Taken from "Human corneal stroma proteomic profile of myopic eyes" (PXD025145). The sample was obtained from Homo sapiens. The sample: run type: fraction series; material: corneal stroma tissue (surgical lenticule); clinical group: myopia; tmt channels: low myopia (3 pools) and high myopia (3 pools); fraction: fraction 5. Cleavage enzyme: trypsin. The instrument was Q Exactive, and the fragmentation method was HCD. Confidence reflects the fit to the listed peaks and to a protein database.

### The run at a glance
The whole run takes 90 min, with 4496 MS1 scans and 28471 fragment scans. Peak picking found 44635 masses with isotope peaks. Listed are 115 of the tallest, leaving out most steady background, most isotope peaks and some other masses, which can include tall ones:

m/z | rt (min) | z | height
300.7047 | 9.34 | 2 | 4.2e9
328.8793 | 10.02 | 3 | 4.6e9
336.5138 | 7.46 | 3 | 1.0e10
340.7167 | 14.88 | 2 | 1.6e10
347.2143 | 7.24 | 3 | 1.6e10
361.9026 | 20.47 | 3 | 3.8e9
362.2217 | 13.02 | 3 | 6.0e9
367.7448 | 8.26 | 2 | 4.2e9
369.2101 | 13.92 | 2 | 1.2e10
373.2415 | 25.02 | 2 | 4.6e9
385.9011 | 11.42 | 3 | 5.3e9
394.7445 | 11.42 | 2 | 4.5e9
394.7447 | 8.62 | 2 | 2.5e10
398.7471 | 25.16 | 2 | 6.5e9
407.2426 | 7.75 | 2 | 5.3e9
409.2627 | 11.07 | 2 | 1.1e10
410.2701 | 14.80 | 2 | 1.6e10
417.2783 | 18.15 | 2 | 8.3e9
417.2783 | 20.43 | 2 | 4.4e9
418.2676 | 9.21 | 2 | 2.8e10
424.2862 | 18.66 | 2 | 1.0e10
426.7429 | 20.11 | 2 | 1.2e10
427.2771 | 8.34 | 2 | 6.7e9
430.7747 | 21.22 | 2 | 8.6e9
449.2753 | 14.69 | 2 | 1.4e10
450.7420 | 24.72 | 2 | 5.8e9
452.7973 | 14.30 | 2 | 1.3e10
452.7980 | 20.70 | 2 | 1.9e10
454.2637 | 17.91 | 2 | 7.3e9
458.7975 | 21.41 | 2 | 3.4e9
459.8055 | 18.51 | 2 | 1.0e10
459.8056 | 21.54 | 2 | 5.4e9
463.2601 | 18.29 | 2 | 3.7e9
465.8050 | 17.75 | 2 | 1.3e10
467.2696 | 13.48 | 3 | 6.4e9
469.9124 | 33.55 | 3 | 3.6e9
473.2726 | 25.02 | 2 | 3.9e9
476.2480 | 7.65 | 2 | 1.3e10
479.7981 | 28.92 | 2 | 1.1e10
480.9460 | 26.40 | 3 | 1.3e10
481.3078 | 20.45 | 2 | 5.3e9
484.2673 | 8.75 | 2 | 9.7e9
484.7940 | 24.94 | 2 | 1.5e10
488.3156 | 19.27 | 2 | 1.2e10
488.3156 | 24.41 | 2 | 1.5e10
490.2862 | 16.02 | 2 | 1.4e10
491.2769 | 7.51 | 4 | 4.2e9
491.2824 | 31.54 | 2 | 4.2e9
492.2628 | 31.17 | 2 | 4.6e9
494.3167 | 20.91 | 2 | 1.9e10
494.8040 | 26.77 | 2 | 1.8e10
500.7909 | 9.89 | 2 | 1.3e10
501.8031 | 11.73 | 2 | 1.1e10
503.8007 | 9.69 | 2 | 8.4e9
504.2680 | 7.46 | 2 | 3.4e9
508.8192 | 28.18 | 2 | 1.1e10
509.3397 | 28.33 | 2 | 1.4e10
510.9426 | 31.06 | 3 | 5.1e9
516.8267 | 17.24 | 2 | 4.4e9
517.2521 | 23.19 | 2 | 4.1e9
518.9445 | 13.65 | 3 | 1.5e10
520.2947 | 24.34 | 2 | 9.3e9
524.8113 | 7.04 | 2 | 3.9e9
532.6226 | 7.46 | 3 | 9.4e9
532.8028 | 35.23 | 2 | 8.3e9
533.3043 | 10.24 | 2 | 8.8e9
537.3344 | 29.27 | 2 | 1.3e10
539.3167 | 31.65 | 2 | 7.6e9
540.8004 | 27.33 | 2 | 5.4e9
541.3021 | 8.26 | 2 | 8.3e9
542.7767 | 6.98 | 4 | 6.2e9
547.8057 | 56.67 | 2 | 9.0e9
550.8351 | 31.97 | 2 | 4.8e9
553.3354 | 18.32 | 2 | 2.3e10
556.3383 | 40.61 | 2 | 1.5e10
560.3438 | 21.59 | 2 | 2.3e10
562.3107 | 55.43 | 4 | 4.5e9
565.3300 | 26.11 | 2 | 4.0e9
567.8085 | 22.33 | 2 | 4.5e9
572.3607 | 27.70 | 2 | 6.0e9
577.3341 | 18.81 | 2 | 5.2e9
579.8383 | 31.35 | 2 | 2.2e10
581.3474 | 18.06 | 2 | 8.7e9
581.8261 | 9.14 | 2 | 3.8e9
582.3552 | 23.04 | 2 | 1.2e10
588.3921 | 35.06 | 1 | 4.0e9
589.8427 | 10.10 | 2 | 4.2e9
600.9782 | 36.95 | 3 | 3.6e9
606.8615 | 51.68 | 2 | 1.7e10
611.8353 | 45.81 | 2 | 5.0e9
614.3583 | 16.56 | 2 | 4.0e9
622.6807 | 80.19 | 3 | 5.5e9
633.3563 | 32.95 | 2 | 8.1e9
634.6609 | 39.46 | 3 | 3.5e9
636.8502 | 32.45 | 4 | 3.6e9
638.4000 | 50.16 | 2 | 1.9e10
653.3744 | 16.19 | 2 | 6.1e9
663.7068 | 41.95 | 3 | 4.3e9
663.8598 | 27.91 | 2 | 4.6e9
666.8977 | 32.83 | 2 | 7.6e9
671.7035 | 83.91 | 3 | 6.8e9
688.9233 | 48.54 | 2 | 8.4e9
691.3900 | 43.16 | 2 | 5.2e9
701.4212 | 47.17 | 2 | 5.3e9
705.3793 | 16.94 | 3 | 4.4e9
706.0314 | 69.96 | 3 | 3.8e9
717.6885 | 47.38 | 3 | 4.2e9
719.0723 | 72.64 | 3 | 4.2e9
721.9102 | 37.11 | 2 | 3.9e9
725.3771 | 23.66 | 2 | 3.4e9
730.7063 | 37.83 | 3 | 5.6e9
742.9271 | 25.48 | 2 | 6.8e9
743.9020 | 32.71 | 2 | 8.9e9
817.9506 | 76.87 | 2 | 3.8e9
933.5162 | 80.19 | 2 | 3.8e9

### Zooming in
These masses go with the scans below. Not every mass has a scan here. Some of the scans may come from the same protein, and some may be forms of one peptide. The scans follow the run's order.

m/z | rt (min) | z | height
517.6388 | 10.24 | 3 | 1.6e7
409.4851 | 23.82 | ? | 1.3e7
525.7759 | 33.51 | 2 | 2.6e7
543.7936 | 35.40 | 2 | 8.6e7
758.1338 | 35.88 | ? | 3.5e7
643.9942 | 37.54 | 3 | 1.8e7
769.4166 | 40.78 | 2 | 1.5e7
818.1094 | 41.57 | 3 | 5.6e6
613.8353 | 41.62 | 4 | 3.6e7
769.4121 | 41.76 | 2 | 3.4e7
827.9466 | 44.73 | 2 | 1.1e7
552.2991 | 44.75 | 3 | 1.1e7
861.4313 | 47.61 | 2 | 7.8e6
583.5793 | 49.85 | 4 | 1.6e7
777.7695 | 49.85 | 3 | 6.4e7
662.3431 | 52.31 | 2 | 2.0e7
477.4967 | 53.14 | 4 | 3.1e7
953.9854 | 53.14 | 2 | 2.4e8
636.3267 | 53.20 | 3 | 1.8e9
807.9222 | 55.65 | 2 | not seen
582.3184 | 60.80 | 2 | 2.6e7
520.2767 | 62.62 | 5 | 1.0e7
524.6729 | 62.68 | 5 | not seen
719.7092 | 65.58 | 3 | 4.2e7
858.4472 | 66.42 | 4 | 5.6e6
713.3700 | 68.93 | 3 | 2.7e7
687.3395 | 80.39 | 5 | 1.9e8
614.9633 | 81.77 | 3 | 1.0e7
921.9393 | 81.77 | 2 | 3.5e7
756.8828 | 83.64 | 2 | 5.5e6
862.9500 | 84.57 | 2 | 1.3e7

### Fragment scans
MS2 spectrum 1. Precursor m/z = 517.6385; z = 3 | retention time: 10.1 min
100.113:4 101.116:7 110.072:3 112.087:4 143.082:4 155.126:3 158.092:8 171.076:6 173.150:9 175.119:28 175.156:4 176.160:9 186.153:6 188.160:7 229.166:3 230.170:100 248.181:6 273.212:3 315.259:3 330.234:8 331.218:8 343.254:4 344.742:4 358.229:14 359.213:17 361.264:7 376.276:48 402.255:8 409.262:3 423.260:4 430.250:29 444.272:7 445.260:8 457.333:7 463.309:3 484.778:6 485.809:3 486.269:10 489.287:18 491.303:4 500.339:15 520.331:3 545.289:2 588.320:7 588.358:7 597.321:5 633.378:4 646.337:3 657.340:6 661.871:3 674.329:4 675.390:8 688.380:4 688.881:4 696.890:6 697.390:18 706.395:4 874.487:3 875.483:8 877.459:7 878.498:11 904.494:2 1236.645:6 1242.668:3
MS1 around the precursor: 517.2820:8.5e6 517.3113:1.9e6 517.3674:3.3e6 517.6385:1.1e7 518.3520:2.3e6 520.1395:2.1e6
Best candidate: [TMT6plex]-EK[TMT6plex]ESQDK[TMT6plex]
How sure: very likely, 90%
What each peak is: 376.276 (y1) | 491.303 (y2) | 706.395 (y4) | 359.213 (b1) | 423.260 (b3++) | 588.320 (b6++) | 688.380 (y4-H2O) | 331.218 (a1) | 230.170 (cleaved tag)

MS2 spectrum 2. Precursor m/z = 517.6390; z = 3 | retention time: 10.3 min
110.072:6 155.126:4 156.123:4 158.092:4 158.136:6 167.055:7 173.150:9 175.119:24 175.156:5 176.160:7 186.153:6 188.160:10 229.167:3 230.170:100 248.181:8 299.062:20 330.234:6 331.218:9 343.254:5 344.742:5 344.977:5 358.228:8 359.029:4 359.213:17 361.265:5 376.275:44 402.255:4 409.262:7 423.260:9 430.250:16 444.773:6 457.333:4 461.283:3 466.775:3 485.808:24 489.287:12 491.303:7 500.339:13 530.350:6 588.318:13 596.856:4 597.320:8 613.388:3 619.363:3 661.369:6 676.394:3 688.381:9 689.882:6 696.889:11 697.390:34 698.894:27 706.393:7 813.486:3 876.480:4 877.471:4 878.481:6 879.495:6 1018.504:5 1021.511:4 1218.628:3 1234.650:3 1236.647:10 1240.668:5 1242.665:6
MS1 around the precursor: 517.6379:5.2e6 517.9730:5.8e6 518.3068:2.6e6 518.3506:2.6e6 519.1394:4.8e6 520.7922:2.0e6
The same precursor as scan 1 and at about the same time. The peaks in common include scan 1's b1, b3++, b6++, y1, y2 and y4.
Best candidate: [TMT6plex]-EK[TMT6plex]ESQDK[TMT6plex]
How sure: near certain, 98%
What each peak is: 376.275 (y1) | 491.303 (y2) | 619.363 (y3) | 706.393 (y4) | 596.856 (y6++) | 359.213 (b1) | 423.260 (b3++) | 466.775 (b4++) | 588.318 (b6++) | 688.381 (y4-H2O) | 331.218 (a1) | 230.170 (cleaved tag)

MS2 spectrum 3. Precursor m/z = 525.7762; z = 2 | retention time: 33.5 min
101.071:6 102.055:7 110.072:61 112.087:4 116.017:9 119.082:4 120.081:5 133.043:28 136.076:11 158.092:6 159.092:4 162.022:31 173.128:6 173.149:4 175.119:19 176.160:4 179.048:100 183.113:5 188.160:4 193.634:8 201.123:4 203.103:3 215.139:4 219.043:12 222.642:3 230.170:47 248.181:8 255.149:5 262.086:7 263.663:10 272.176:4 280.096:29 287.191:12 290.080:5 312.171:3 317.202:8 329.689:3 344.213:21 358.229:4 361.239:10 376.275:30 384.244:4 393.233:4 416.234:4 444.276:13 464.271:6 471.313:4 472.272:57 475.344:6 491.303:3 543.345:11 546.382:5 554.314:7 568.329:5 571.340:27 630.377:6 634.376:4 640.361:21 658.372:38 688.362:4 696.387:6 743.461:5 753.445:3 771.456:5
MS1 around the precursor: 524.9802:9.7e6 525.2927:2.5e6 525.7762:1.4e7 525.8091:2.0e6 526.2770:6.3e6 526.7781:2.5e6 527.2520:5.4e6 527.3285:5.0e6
Best candidate: [TMT6plex]-NQVSLTC[Carbamidomethyl]
How sure: near certain, 99%
What each peak is: 179.048 (y1) | 280.096 (y2) | 344.213 (b1) | 472.272 (b2) | 571.340 (b3) | 658.372 (b4) | 771.456 (b5) | 262.086 (y2-H2O) | 554.314 (b3-NH3) | 640.361 (b4-H2O) | 753.445 (b5-H2O) | 444.276 (a2) | 543.345 (a3) | 630.377 (a4) | 743.461 (a5) | 173.128 (internal SL-CO) | 183.113 (internal SL-H2O) | 201.123 (internal SL) | 215.139 (internal LT) | 101.071 (imm. Q) | 133.043 (imm. C(cam)) | 230.170 (cleaved tag)

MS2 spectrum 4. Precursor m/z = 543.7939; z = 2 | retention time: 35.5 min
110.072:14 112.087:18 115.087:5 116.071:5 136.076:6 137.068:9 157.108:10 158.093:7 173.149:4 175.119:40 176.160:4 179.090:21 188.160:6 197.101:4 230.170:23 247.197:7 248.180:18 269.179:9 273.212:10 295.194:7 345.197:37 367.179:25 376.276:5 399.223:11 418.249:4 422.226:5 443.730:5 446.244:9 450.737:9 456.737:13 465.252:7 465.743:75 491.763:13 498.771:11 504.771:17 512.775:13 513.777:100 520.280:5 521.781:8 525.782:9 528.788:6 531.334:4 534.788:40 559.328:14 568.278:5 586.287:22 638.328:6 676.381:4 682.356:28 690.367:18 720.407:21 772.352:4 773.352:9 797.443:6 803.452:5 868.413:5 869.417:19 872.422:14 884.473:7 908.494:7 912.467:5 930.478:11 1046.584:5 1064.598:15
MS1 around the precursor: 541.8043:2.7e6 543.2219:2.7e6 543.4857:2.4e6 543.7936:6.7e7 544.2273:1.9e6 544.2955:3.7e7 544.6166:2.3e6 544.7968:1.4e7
Best candidate: not identified

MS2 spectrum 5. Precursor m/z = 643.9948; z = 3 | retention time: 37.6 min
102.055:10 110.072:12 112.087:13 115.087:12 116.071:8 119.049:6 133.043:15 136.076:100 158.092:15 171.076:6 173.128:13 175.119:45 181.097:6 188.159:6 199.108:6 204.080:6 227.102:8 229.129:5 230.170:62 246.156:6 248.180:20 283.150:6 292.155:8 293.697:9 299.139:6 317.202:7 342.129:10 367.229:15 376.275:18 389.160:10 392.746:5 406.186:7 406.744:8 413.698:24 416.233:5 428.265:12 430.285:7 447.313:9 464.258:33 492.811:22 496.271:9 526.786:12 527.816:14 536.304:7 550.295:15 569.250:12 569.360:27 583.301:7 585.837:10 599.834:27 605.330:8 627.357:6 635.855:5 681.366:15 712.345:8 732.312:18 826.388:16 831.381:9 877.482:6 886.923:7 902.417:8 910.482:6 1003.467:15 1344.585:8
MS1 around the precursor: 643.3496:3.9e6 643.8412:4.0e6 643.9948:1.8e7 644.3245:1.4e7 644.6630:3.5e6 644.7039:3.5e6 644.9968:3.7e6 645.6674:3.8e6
Best candidate: [TMT6plex]-SLRPEDTAVYYC[Carbamidomethyl]AR
How sure: near certain, 99%
What each peak is: 175.119 (y1) | 246.156 (y2) | 406.186 (y3) | 569.250 (y4) | 732.312 (y5) | 831.381 (y6) | 902.417 (y7) | 1003.467 (y8) | 1344.585 (y11) | 317.202 (b1) | 430.285 (b2) | 293.697 (b3++) | 406.744 (b5++) | 464.258 (b6++) | 550.295 (b8++) | 599.834 (b9++) | 681.366 (b10++) | 158.092 (y1-NH3) | 229.129 (y2-NH3) | 389.160 (y3-NH3) | 569.360 (b3-NH3) | 910.482 (b6-NH3) | 199.108 (internal PE-CO) | 227.102 (internal PE) | 342.129 (internal PED) | 102.055 (imm. E) | 112.087 (imm. R-NH3) | 133.043 (imm. C(cam)) | 136.076 (imm. Y) | 230.170 (cleaved tag)

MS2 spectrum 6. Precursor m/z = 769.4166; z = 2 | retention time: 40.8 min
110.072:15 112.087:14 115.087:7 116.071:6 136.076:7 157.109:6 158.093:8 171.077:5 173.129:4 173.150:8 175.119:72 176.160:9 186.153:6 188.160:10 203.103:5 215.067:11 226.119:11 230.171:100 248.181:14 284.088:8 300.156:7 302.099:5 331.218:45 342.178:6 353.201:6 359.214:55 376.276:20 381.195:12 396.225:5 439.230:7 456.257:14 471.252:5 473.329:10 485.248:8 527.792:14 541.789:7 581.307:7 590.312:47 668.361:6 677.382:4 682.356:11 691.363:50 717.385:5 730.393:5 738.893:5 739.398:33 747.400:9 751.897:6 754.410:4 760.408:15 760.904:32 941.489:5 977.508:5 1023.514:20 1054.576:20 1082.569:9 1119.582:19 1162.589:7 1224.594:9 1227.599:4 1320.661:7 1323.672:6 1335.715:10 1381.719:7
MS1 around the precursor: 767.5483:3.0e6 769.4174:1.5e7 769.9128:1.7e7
Best candidate: unknown

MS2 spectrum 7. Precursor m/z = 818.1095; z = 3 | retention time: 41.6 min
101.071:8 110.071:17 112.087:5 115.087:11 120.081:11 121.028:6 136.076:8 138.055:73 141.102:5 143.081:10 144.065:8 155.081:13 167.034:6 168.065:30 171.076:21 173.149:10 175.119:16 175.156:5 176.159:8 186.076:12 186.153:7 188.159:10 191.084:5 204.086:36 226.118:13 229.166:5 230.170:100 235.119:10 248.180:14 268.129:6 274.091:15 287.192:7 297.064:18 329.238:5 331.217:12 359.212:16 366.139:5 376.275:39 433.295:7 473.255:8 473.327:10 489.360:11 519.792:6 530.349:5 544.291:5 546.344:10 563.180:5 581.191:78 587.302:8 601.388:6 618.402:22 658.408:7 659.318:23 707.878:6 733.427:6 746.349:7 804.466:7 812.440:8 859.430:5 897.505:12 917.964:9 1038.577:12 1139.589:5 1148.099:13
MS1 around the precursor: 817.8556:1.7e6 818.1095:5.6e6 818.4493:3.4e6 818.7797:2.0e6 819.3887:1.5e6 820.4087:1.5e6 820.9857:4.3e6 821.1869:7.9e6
Best candidate: [TMT6plex]-ENADSLQASLRPHADELK[TMT6plex]
How sure: near certain, 99%
What each peak is: 376.275 (y1) | 489.360 (y2) | 618.402 (y3) | 733.427 (y4) | 804.466 (y5) | 1038.577 (y7) | 519.792 (y7++) | 897.505 (y14++) | 359.212 (b1) | 473.255 (b2) | 544.291 (b3) | 659.318 (b4) | 746.349 (b5) | 859.430 (b6) | 707.878 (b11++) | 917.964 (b15++) | 331.217 (a1) | 812.440 (parent-NH3+++) | 101.071 (imm. Q) | 110.071 (imm. H) | 112.087 (imm. R-NH3) | 230.170 (cleaved tag)

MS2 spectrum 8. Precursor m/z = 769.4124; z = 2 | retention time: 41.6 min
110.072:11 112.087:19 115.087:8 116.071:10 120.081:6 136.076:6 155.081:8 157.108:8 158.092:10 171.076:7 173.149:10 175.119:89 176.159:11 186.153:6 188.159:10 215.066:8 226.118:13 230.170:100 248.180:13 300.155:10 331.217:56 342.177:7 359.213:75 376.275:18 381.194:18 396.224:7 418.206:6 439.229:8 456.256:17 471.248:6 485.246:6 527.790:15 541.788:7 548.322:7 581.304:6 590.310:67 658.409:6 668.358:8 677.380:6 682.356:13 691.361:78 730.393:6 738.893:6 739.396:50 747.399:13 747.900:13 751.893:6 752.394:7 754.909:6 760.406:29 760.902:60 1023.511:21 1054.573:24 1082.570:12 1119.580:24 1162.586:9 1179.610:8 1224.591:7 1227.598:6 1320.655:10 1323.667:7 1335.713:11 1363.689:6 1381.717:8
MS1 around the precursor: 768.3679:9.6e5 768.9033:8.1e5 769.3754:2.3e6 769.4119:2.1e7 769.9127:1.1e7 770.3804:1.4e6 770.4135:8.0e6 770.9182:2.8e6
Best candidate: none found

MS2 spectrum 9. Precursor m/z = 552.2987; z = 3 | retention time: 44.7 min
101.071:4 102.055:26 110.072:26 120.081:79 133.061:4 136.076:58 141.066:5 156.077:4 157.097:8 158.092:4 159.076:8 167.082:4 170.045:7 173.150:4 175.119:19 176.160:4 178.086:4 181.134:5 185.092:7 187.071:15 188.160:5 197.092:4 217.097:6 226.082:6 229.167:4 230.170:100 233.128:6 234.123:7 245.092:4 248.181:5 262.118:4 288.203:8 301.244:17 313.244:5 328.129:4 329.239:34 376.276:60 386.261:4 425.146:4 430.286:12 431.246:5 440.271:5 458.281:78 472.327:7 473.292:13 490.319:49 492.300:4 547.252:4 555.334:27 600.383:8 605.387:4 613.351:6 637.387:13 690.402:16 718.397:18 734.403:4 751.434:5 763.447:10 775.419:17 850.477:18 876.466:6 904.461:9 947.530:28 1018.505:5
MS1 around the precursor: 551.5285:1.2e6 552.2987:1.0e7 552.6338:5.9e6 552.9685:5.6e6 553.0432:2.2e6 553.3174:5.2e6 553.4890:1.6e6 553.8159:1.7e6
Best candidate: [TMT6plex]-VEPYGENFNK[TMT6plex]
How sure: near certain, 99%
What each peak is: 376.276 (y1) | 490.319 (y2) | 637.387 (y3) | 751.434 (y4) | 329.239 (b1) | 458.281 (b2) | 555.334 (b3) | 718.397 (b4) | 775.419 (b5) | 904.461 (b6) | 1018.505 (b7) | 473.292 (y2-NH3) | 734.403 (y4-NH3) | 440.271 (b2-H2O) | 301.244 (a1) | 430.286 (a2) | 690.402 (a4) | 876.466 (a6) | 159.076 (internal GE-CO) | 187.071 (internal GE) | 234.123 (internal NF-CO) | 262.118 (internal NF) | 102.055 (imm. E) | 120.081 (imm. F) | 136.076 (imm. Y) | 230.170 (cleaved tag)

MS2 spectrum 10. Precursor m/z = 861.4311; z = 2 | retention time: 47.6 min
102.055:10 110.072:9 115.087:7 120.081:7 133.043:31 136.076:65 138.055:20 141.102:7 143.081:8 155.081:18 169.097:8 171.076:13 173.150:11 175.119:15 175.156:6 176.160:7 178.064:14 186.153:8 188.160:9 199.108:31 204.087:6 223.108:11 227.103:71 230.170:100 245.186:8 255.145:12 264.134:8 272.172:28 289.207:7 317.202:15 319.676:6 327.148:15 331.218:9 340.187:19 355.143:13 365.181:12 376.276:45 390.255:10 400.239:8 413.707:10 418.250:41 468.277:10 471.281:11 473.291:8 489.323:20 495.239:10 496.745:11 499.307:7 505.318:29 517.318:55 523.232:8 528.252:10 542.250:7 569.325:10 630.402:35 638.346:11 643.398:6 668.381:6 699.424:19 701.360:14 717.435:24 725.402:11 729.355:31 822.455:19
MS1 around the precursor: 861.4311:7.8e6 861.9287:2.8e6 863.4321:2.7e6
Best candidate: [TMT6plex]-THTC[Carbamidomethyl]PPC[Carbamidomethyl]PAPELL
How sure: likely, 75%
What each peak is: 245.186 (y2) | 471.281 (y4) | 331.218 (b1) | 468.277 (b2) | 569.325 (b3) | 729.355 (b4) | 542.250 (b7++) | 701.360 (a4) | 102.055 (imm. E) | 110.072 (imm. H) | 133.043 (imm. C(cam)) | 230.170 (cleaved tag)

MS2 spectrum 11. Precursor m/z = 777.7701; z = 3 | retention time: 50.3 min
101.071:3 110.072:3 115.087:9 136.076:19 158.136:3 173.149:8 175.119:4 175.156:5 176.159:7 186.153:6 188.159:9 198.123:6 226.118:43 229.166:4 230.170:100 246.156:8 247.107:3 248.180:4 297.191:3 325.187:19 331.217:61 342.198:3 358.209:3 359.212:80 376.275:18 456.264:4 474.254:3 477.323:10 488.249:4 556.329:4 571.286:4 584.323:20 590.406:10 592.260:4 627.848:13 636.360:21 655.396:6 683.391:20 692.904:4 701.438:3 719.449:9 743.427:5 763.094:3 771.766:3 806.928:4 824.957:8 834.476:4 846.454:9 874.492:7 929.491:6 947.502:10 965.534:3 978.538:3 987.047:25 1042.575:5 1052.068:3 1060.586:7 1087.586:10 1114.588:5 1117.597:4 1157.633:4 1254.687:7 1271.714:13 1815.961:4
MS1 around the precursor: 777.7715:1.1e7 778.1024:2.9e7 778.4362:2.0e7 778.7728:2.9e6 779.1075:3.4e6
Best candidate: [TMT6plex]-EPQVYTLPPSRDELTK[TMT6plex]
How sure: near certain, 99%
What each peak is: 376.275 (y1) | 477.323 (y2) | 590.406 (y3) | 719.449 (y4) | 834.476 (y5) | 1271.714 (y9) | 636.360 (y9++) | 692.904 (y10++) | 743.427 (y11++) | 824.957 (y12++) | 874.492 (y13++) | 987.047 (y15++) | 359.212 (b1) | 456.264 (b2) | 584.323 (b3) | 683.391 (b4) | 846.454 (b5) | 947.502 (b6) | 1060.586 (b7) | 1157.633 (b8) | 1254.687 (b9) | 806.928 (b12++) | 701.438 (y4-H2O) | 627.848 (y9-NH3++) | 978.538 (y15-NH3++) | 929.491 (b6-H2O) | 1042.575 (b7-H2O) | 331.217 (a1) | 556.329 (a3) | 655.396 (a4) | 771.766 (parent-H2O+++) | 198.123 (internal PQ-CO) | 226.118 (internal PQ) | 325.187 (internal PQV) | 488.249 (internal PQVY) | 101.071 (imm. Q) | 136.076 (imm. Y) | 230.170 (cleaved tag)

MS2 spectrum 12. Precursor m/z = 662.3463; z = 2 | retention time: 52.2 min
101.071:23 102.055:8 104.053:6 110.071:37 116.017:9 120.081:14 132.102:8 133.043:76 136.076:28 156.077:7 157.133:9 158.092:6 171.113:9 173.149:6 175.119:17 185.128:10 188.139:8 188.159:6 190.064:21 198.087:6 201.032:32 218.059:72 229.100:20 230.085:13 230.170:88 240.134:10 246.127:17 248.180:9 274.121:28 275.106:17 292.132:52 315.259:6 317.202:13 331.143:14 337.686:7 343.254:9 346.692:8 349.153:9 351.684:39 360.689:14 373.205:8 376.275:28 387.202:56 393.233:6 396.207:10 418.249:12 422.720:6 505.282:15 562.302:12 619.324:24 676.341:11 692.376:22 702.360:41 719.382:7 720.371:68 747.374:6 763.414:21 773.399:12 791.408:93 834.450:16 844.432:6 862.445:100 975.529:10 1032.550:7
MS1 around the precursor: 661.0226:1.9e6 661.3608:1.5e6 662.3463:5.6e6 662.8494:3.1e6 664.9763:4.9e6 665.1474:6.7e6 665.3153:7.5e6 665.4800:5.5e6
Best candidate: [TMT6plex]-STSGGTAALGC[Carbamidomethyl]L
How sure: very likely, 90%
What each peak is: 132.102 (y1) | 292.132 (y2) | 349.153 (y3) | 317.202 (b1) | 418.249 (b2) | 505.282 (b3) | 562.302 (b4) | 619.324 (b5) | 720.371 (b6) | 791.408 (b7) | 862.445 (b8) | 975.529 (b9) | 1032.550 (b10) | 274.121 (y2-H2O) | 331.143 (y3-H2O) | 702.360 (b6-H2O) | 773.399 (b7-H2O) | 844.432 (b8-H2O) | 692.376 (a6) | 763.414 (a7) | 834.450 (a8) | 133.043 (imm. C(cam)) | 230.170 (cleaved tag)

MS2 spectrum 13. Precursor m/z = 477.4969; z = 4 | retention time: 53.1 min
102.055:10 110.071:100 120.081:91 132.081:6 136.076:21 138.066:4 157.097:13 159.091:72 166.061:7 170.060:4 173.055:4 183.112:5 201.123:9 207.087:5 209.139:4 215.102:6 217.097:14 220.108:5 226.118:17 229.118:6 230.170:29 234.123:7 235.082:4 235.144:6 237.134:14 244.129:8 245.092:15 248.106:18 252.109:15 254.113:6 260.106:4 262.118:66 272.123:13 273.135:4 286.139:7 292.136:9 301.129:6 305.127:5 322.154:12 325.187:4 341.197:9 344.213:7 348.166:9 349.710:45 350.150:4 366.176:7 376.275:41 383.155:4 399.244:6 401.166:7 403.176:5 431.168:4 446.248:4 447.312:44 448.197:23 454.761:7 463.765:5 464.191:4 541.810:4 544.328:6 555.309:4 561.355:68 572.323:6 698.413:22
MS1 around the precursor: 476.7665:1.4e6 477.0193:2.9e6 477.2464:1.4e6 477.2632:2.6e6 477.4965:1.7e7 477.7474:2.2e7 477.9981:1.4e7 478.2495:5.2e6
Best candidate: FNWYVDGVEVHNAK[TMT6plex]
How sure: near certain, 99%
What each peak is: 376.275 (y1) | 447.312 (y2) | 561.355 (y3) | 698.413 (y4) | 349.710 (y4++) | 399.244 (y5++) | 463.765 (y6++) | 541.810 (y8++) | 262.118 (b2) | 448.197 (b3) | 544.328 (y3-NH3) | 341.197 (y4-NH3++) | 454.761 (y6-H2O++) | 245.092 (b2-NH3) | 431.168 (b3-NH3) | 234.123 (a2) | 157.097 (internal GV) | 173.055 (internal DG) | 201.123 (internal VE-CO) | 209.139 (internal VH-CO) | 215.102 (internal VD) | 229.118 (internal VE) | 237.134 (internal VH) | 252.109 (internal HN) | 272.123 (internal VDG) | 273.135 (internal NW-CO) | 286.139 (internal GVE) | 301.129 (internal NW) | 322.154 (internal WY-CO) | 348.166 (internal EVH-H2O) | 350.150 (internal WY) | 366.176 (internal EVH) | 401.166 (internal DGVE) | 464.191 (internal NWY) | 102.055 (imm. E) | 110.071 (imm. H) | 120.081 (imm. F) | 136.076 (imm. Y) | 159.091 (imm. W) | 230.170 (cleaved tag)

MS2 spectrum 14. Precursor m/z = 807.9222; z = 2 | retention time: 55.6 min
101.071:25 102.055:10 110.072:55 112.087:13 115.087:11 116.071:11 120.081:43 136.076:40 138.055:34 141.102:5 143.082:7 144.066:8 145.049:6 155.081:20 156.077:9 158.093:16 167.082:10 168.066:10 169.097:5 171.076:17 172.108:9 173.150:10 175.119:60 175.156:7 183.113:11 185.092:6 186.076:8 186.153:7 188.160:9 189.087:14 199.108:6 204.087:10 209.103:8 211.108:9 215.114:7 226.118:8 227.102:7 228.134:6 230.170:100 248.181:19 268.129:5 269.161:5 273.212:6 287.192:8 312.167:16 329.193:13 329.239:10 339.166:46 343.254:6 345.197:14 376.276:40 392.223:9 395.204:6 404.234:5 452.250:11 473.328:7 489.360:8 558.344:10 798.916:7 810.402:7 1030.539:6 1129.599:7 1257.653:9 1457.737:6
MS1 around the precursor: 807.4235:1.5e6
Best candidate: unassigned

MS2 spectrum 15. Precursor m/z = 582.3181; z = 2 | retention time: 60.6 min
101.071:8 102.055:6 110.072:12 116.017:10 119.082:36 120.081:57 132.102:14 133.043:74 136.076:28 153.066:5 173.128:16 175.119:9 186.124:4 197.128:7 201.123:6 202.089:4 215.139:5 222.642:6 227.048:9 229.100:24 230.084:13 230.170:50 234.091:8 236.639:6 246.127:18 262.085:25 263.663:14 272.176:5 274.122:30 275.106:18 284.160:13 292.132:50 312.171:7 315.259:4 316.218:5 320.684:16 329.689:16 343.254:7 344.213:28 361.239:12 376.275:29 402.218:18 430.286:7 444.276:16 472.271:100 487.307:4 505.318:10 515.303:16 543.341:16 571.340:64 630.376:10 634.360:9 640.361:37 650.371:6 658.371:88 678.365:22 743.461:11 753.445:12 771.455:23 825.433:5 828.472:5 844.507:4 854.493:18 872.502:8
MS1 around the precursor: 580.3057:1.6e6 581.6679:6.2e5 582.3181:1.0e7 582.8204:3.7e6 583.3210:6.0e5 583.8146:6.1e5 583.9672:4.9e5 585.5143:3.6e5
Relative to scan 3, the neutral mass is about 113.08 Da heavier. The peaks in common include that scan's b1, b2, b3, b4 and b5. Moved by the same mass: that scan's y1 to 292.132 (y2 here).
Best candidate: [TMT6plex]-NQVSLTC[Carbamidomethyl]L
How sure: near certain, 99%
What each peak is: 132.102 (y1) | 292.132 (y2) | 344.213 (b1) | 472.271 (b2) | 571.340 (b3) | 658.371 (b4) | 771.455 (b5) | 872.502 (b6) | 274.122 (y2-H2O) | 640.361 (b4-H2O) | 753.445 (b5-H2O) | 854.493 (b6-H2O) | 316.218 (a1) | 444.276 (a2) | 543.341 (a3) | 630.376 (a4) | 743.461 (a5) | 844.507 (a6) | 101.071 (imm. Q) | 133.043 (imm. C(cam)) | 230.170 (cleaved tag)

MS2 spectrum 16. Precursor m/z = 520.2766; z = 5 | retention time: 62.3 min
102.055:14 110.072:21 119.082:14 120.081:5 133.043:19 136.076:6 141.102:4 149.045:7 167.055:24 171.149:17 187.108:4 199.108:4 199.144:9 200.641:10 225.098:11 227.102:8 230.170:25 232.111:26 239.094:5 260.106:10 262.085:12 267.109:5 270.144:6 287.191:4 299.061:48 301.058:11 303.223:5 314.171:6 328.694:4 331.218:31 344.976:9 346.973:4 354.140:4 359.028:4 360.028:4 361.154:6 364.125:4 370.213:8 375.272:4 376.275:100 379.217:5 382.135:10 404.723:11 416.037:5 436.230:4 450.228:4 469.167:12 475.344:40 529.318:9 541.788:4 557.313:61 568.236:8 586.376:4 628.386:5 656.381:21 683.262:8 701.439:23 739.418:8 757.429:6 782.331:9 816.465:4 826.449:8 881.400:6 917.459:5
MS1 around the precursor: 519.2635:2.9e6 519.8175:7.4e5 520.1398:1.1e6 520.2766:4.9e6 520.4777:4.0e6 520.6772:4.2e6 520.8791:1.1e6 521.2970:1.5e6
Best candidate: [TMT6plex]-TPEVTC[Carbamidomethyl]VVVDVSHEDPEVK[TMT6plex]
How sure: near certain, 99%
What each peak is: 376.275 (y1) | 475.344 (y2) | 701.439 (y4) | 816.465 (y5) | 541.788 (y7++) | 331.218 (b1) | 557.313 (b3) | 656.381 (b4) | 757.429 (b5) | 917.459 (b6) | 586.376 (y3-H2O) | 739.418 (b5-H2O) | 303.223 (a1) | 529.318 (a3) | 628.386 (a4) | 171.149 (internal VV-CO) | 187.108 (internal VS) | 199.108 (internal PE-CO) | 199.144 (internal VV) | 225.098 (internal SH) | 227.102 (internal PE) | 232.111 (internal C[Carbamidomethyl]V-CO) | 260.106 (internal C[Carbamidomethyl]V) | 262.085 (internal TC[Carbamidomethyl]) | 267.109 (internal HE) | 314.171 (internal VVD) | 354.140 (internal SHE) | 361.154 (internal VTC[Carbamidomethyl]) | 364.125 (internal HED-H2O) | 382.135 (internal HED) | 469.167 (internal SHED) | 102.055 (imm. E) | 110.072 (imm. H) | 133.043 (imm. C(cam)) | 230.170 (cleaved tag)

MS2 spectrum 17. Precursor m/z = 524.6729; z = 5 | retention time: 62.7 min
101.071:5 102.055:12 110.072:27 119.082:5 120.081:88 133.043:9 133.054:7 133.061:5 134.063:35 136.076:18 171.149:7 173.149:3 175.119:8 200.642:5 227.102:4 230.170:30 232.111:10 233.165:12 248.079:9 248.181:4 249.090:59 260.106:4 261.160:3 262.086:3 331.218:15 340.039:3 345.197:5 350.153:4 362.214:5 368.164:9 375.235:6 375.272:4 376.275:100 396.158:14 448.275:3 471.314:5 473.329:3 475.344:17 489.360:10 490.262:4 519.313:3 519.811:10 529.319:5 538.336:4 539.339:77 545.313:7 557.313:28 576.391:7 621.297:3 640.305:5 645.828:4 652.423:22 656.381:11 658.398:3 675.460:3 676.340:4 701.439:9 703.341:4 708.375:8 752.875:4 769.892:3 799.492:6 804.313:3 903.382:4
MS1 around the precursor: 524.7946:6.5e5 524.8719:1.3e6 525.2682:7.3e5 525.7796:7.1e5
Best candidate: [TMT6plex]-TPEVTC[Carbamidomethyl]VVVDVSHEDPEVK[TMT6plex] plus a sodium ion in place of a proton (+21.982 Da), site not determined
How sure: toss-up, 40%
What each peak is: 376.275 (y1) | 475.344 (y2) | 701.439 (y4) | 703.341 (y10++) | 752.875 (y11++) | 331.218 (b1) | 557.313 (b3) | 656.381 (b4) | 529.319 (a3) | 102.055 (imm. E) | 110.072 (imm. H) | 133.043 (imm. C(cam)) | 230.170 (cleaved tag)

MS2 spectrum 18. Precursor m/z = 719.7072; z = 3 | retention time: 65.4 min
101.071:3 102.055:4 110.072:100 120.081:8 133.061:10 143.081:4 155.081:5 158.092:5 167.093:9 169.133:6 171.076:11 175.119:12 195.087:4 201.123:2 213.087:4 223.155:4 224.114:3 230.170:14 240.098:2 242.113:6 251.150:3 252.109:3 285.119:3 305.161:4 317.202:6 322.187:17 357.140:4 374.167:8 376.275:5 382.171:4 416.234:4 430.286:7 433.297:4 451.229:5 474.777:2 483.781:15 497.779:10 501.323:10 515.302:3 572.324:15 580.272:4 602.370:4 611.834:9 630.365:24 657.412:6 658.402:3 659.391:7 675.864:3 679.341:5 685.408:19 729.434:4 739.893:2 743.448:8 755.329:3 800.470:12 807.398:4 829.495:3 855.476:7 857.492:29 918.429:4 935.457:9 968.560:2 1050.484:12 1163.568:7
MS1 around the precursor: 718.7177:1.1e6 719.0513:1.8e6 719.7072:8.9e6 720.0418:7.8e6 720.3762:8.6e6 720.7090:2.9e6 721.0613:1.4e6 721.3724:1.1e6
Best candidate: [TMT6plex]-SLAELGGHLDQQVEEFR
How sure: near certain, 99%
What each peak is: 175.119 (y1) | 322.187 (y2) | 451.229 (y3) | 580.272 (y4) | 679.341 (y5) | 807.398 (y6) | 935.457 (y7) | 1050.484 (y8) | 1163.568 (y9) | 317.202 (b1) | 430.286 (b2) | 501.323 (b3) | 630.365 (b4) | 743.448 (b5) | 800.470 (b6) | 857.492 (b7) | 497.779 (b8++) | 611.834 (b10++) | 675.864 (b11++) | 739.893 (b12++) | 158.092 (y1-NH3) | 305.161 (y2-NH3) | 918.429 (y7-NH3) | 602.370 (a4) | 829.495 (a7) | 167.093 (internal GH-CO) | 195.087 (internal GH) | 223.155 (internal HL-CO) | 251.150 (internal HL) | 252.109 (internal GGH) | 101.071 (imm. Q) | 102.055 (imm. E) | 110.072 (imm. H) | 120.081 (imm. F) | 230.170 (cleaved tag)

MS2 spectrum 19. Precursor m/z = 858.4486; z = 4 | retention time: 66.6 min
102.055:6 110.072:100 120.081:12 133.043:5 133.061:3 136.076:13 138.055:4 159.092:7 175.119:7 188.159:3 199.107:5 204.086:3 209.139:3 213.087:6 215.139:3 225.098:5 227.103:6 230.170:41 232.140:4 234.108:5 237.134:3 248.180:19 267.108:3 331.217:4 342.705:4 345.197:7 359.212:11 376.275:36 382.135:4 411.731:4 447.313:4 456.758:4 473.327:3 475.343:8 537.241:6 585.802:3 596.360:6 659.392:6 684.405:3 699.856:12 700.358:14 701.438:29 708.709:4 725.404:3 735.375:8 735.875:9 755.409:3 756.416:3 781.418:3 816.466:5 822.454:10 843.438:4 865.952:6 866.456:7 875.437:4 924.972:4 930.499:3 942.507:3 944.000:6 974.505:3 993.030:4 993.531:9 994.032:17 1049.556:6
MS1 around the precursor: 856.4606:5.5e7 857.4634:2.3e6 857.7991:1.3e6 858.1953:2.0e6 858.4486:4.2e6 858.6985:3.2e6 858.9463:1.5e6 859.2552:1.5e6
Best candidate: [TMT6plex]-DTLM[Oxidation]ISRTPEVTC[Carbamidomethyl]VVVDVSHEDPEVK[TMT6plex] with an M+1 precursor
How sure: likely, 80%
Other possibilities: [TMT6plex]-DTLMISRTP[Oxidation]EVTC[Carbamidomethyl]VVVDVSHEDPEVK[TMT6plex] with an M+1 precursor (long shot, 10%)
Positional isomers that this scan does not fully resolve.
What each peak is, taking the likeliest candidate: 376.275 (y1) | 475.343 (y2) | 701.438 (y4) | 816.466 (y5) | 345.197 (b1) | 875.437 (b13++) | 924.972 (b14++) | 974.505 (b15++) | 684.405 (y4-NH3) | 342.705 (y4-NH3++) | 382.135 (internal HED) | 102.055 (imm. E) | 110.072 (imm. H) | 133.043 (imm. C(cam)) | 230.170 (cleaved tag)

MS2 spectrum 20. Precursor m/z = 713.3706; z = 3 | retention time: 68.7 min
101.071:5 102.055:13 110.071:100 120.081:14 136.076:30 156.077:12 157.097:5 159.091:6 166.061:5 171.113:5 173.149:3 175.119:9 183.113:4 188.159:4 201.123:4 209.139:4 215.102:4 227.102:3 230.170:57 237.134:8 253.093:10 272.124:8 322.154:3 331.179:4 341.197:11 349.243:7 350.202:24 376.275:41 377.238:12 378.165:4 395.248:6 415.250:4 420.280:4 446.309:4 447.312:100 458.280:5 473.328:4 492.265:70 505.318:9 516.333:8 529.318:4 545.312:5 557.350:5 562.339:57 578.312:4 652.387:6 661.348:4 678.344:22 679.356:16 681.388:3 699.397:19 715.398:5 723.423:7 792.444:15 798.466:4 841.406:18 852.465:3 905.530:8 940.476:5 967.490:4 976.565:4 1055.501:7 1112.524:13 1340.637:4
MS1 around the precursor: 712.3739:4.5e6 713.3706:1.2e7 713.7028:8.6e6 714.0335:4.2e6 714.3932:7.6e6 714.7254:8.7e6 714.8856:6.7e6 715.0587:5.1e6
Best candidate: [TMT6plex]-FN[Deamidated]WYVDGVEVHN[Deamidated]AK[TMT6plex]
How sure: near certain, 99%
What each peak is: 376.275 (y1) | 447.312 (y2) | 562.339 (y3) | 699.397 (y4) | 350.202 (y4++) | 798.466 (y5) | 377.238 (b1) | 492.265 (b2) | 678.344 (b3) | 841.406 (b4) | 940.476 (b5) | 1055.501 (b6) | 1112.524 (b7) | 1340.637 (b9) | 545.312 (y3-NH3) | 681.388 (y4-H2O) | 349.243 (a1) | 157.097 (internal GV) | 209.139 (internal VH-CO) | 215.102 (internal VD) | 237.134 (internal VH) | 253.093 (internal HN[Deamidated]) | 272.124 (internal VDG) | 378.165 (internal YVD) | 102.055 (imm. E) | 110.071 (imm. H) | 120.081 (imm. F) | 136.076 (imm. Y) | 159.091 (imm. W) | 230.170 (cleaved tag)

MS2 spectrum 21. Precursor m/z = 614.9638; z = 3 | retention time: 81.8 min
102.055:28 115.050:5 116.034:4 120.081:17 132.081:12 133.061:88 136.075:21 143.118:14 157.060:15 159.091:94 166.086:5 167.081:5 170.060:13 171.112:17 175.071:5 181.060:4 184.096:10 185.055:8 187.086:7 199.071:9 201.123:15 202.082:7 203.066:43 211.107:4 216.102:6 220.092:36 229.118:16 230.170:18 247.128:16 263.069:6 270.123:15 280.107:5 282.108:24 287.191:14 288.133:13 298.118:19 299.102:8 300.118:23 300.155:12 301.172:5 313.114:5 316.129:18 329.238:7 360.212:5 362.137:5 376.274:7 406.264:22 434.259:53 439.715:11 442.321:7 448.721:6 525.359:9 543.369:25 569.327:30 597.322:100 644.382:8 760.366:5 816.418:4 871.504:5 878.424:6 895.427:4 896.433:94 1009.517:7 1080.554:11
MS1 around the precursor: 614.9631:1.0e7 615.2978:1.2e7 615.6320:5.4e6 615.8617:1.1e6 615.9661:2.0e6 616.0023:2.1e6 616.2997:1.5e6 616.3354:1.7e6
Best candidate: [TMT6plex]-GFYPSDIAVEWESN
How sure: near certain, 99%
What each peak is: 133.061 (y1) | 220.092 (y2) | 287.191 (b1) | 434.259 (b2) | 597.322 (b3) | 896.433 (b6) | 1009.517 (b7) | 1080.554 (b8) | 115.050 (y1-H2O) | 116.034 (y1-NH3) | 202.082 (y2-H2O) | 203.066 (y2-NH3) | 878.424 (b6-H2O) | 406.264 (a2) | 569.327 (a3) | 143.118 (internal AV-CO) | 171.112 (internal AV) | 201.123 (internal DI-CO) | 229.118 (internal DI) | 282.108 (internal PSD-H2O) | 288.133 (internal EW-CO) | 298.118 (internal EW-H2O) | 300.118 (internal PSD) | 300.155 (internal DIA) | 316.129 (internal EW) | 102.055 (imm. E) | 120.081 (imm. F) | 136.075 (imm. Y) | 159.091 (imm. W) | 230.170 (cleaved tag)

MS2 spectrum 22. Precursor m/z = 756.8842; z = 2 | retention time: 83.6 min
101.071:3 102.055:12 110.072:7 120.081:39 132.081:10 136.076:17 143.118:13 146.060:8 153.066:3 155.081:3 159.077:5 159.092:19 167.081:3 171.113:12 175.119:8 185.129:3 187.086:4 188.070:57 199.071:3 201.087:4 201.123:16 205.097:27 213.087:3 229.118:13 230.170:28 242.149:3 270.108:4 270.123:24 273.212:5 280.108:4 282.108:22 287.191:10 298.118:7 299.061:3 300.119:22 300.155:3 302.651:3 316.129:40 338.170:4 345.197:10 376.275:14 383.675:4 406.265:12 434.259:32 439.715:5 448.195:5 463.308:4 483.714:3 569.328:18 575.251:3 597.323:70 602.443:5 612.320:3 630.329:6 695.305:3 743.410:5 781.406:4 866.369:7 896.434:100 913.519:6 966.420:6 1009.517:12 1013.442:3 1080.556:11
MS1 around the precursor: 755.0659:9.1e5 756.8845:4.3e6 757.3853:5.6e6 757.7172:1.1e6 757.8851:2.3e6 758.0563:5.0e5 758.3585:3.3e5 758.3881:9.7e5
Against scan 21, the neutral mass is about 330.12 Da lighter. The peaks in common include scan 21's b1, b2, b3, b6, b7 and b8.
Best candidate: [TMT6plex]-GFYPSDIAVEW
How sure: near certain, 99%
What each peak is: 205.097 (y1) | 287.191 (b1) | 434.259 (b2) | 597.323 (b3) | 781.406 (b5) | 896.434 (b6) | 1009.517 (b7) | 1080.556 (b8) | 187.086 (y1-H2O) | 316.129 (y2-H2O) | 406.265 (a2) | 569.328 (a3) | 143.118 (internal AV-CO) | 171.113 (internal AV) | 185.129 (internal IA) | 201.123 (internal DI-CO) | 229.118 (internal DI) | 282.108 (internal PSD-H2O) | 300.119 (internal PSD) | 300.155 (internal DIA) | 102.055 (imm. E) | 120.081 (imm. F) | 136.076 (imm. Y) | 159.092 (imm. W) | 230.170 (cleaved tag)

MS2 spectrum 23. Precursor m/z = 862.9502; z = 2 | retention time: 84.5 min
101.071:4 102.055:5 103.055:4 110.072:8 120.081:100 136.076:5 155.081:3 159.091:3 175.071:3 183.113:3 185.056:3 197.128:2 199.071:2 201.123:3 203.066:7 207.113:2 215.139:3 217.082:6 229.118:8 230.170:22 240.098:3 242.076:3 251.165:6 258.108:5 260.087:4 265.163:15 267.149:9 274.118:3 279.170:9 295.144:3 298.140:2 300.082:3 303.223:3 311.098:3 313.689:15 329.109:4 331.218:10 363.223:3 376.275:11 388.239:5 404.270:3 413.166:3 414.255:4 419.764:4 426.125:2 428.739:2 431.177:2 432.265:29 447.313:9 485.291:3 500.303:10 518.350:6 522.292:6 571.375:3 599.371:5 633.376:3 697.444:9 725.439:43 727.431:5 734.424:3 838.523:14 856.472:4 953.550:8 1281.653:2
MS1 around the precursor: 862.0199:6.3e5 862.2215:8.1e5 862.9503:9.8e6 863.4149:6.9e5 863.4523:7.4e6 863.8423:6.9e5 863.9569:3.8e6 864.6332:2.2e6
Best candidate: [TMT6plex]-TTPPVLDSDGSFFL
How sure: very likely, 90%
What each peak is: 279.170 (y2) | 331.218 (b1) | 432.265 (b2) | 725.439 (b5) | 838.523 (b6) | 953.550 (b7) | 414.255 (b2-H2O) | 1281.653 (b11-H2O) | 303.223 (a1) | 404.270 (a2) | 697.444 (a5) | 175.071 (internal DS-CO) | 185.056 (internal DS-H2O) | 197.128 (internal PV) | 201.123 (internal LD-CO) | 203.066 (internal DS) | 229.118 (internal LD) | 242.076 (internal SDG-H2O) | 260.087 (internal SDG) | 267.149 (internal FF-CO) | 295.144 (internal FF) | 431.177 (internal LDSD) | 522.292 (internal PPVLD) | 120.081 (imm. F) | 230.170 (cleaved tag)

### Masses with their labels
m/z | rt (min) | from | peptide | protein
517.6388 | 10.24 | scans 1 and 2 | [TMT6plex]-EK[TMT6plex]ESQDK[TMT6plex] | APOA4
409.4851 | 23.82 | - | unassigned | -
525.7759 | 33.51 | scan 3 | [TMT6plex]-NQVSLTC[Carbamidomethyl] | Immunoglobulin gamma-1 heavy chain (P0DOX5) (or a close relative)
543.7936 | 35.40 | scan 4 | unassigned | -
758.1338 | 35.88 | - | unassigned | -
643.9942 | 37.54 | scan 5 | [TMT6plex]-SLRPEDTAVYYC[Carbamidomethyl]AR | Immunoglobulin gamma-1 heavy chain (P0DOX5)
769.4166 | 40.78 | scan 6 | unassigned | -
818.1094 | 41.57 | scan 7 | [TMT6plex]-ENADSLQASLRPHADELK[TMT6plex] | APOA4
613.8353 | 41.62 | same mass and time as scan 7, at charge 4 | [TMT6plex]-ENADSLQASLRPHADELK[TMT6plex] | APOA4
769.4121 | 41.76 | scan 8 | unassigned | -
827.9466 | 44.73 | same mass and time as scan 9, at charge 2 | [TMT6plex]-VEPYGENFNK[TMT6plex] | APOA4
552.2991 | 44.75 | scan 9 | [TMT6plex]-VEPYGENFNK[TMT6plex] | APOA4
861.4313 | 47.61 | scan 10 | [TMT6plex]-THTC[Carbamidomethyl]PPC[Carbamidomethyl]PAPELL (uncertain) | Immunoglobulin gamma-1 heavy chain (P0DOX5) (or a close relative), if the peptide is right
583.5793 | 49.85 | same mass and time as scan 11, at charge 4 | [TMT6plex]-EPQVYTLPPSRDELTK[TMT6plex] | Immunoglobulin gamma-1 heavy chain (P0DOX5) (or a close relative)
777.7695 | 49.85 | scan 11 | [TMT6plex]-EPQVYTLPPSRDELTK[TMT6plex] | Immunoglobulin gamma-1 heavy chain (P0DOX5) (or a close relative)
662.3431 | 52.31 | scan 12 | [TMT6plex]-STSGGTAALGC[Carbamidomethyl]L | Immunoglobulin gamma-1 heavy chain (P0DOX5) (or a close relative)
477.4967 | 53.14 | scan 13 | FNWYVDGVEVHNAK[TMT6plex] | Immunoglobulin gamma-1 heavy chain (P0DOX5) (or a close relative)
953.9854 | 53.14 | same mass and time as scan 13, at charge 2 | FNWYVDGVEVHNAK[TMT6plex] | Immunoglobulin gamma-1 heavy chain (P0DOX5) (or a close relative)
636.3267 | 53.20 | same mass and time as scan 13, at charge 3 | FNWYVDGVEVHNAK[TMT6plex] | Immunoglobulin gamma-1 heavy chain (P0DOX5) (or a close relative)
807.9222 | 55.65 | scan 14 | unassigned | -
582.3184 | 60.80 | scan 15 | [TMT6plex]-NQVSLTC[Carbamidomethyl]L | Immunoglobulin gamma-1 heavy chain (P0DOX5) (or a close relative)
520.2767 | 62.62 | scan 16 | [TMT6plex]-TPEVTC[Carbamidomethyl]VVVDVSHEDPEVK[TMT6plex] | Immunoglobulin gamma-1 heavy chain (P0DOX5) (or a close relative)
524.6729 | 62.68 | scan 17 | [TMT6plex]-TPEVTC[Carbamidomethyl]VVVDVSHEDPEVK[TMT6plex] with a sodium ion in place of a proton (+21.982 Da) (unlocalised) (only a guess) | Immunoglobulin gamma-1 heavy chain (P0DOX5) (or a close relative), if the peptide is right
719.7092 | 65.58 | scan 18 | [TMT6plex]-SLAELGGHLDQQVEEFR | APOA4
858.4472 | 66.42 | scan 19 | [TMT6plex]-DTLM[Oxidation]ISRTPEVTC[Carbamidomethyl]VVVDVSHEDPEVK[TMT6plex] with an M+1 precursor (site uncertain) | Immunoglobulin gamma-1 heavy chain (P0DOX5) (or a close relative)
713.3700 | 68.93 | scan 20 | [TMT6plex]-FN[Deamidated]WYVDGVEVHN[Deamidated]AK[TMT6plex] | Immunoglobulin gamma-1 heavy chain (P0DOX5) (or a close relative)
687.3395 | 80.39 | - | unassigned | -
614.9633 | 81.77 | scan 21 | [TMT6plex]-GFYPSDIAVEWESN | Immunoglobulin gamma-1 heavy chain (P0DOX5) (or a close relative)
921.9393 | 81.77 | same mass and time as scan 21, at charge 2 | [TMT6plex]-GFYPSDIAVEWESN | Immunoglobulin gamma-1 heavy chain (P0DOX5) (or a close relative)
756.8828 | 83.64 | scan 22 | [TMT6plex]-GFYPSDIAVEW | Immunoglobulin gamma-1 heavy chain (P0DOX5) (or a close relative)
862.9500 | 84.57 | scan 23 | [TMT6plex]-TTPPVLDSDGSFFL | Immunoglobulin gamma-1 heavy chain (P0DOX5) (or a close relative)

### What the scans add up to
- Scans 1, 2, 7, 9 and 18: 4 peptides of Apolipoprotein A-IV (APOA4, P06727). These scans cover residues 170-187, 288-304, 307-316 and 360-366 of its 396 residues.
- Scans 3, 5, 11, 12, 13, 15, 16, 19, 20, 21, 22 and 23: 11 peptides of Immunoglobulin gamma-1 heavy chain (P0DOX5). These scans cover residues 85-98, 136-147, 251-290, 347-370, 373-386 and 395-408 of its 449 residues. 10 of the peptides could also come from a close relative. Scans 10 and 17 may belong here too.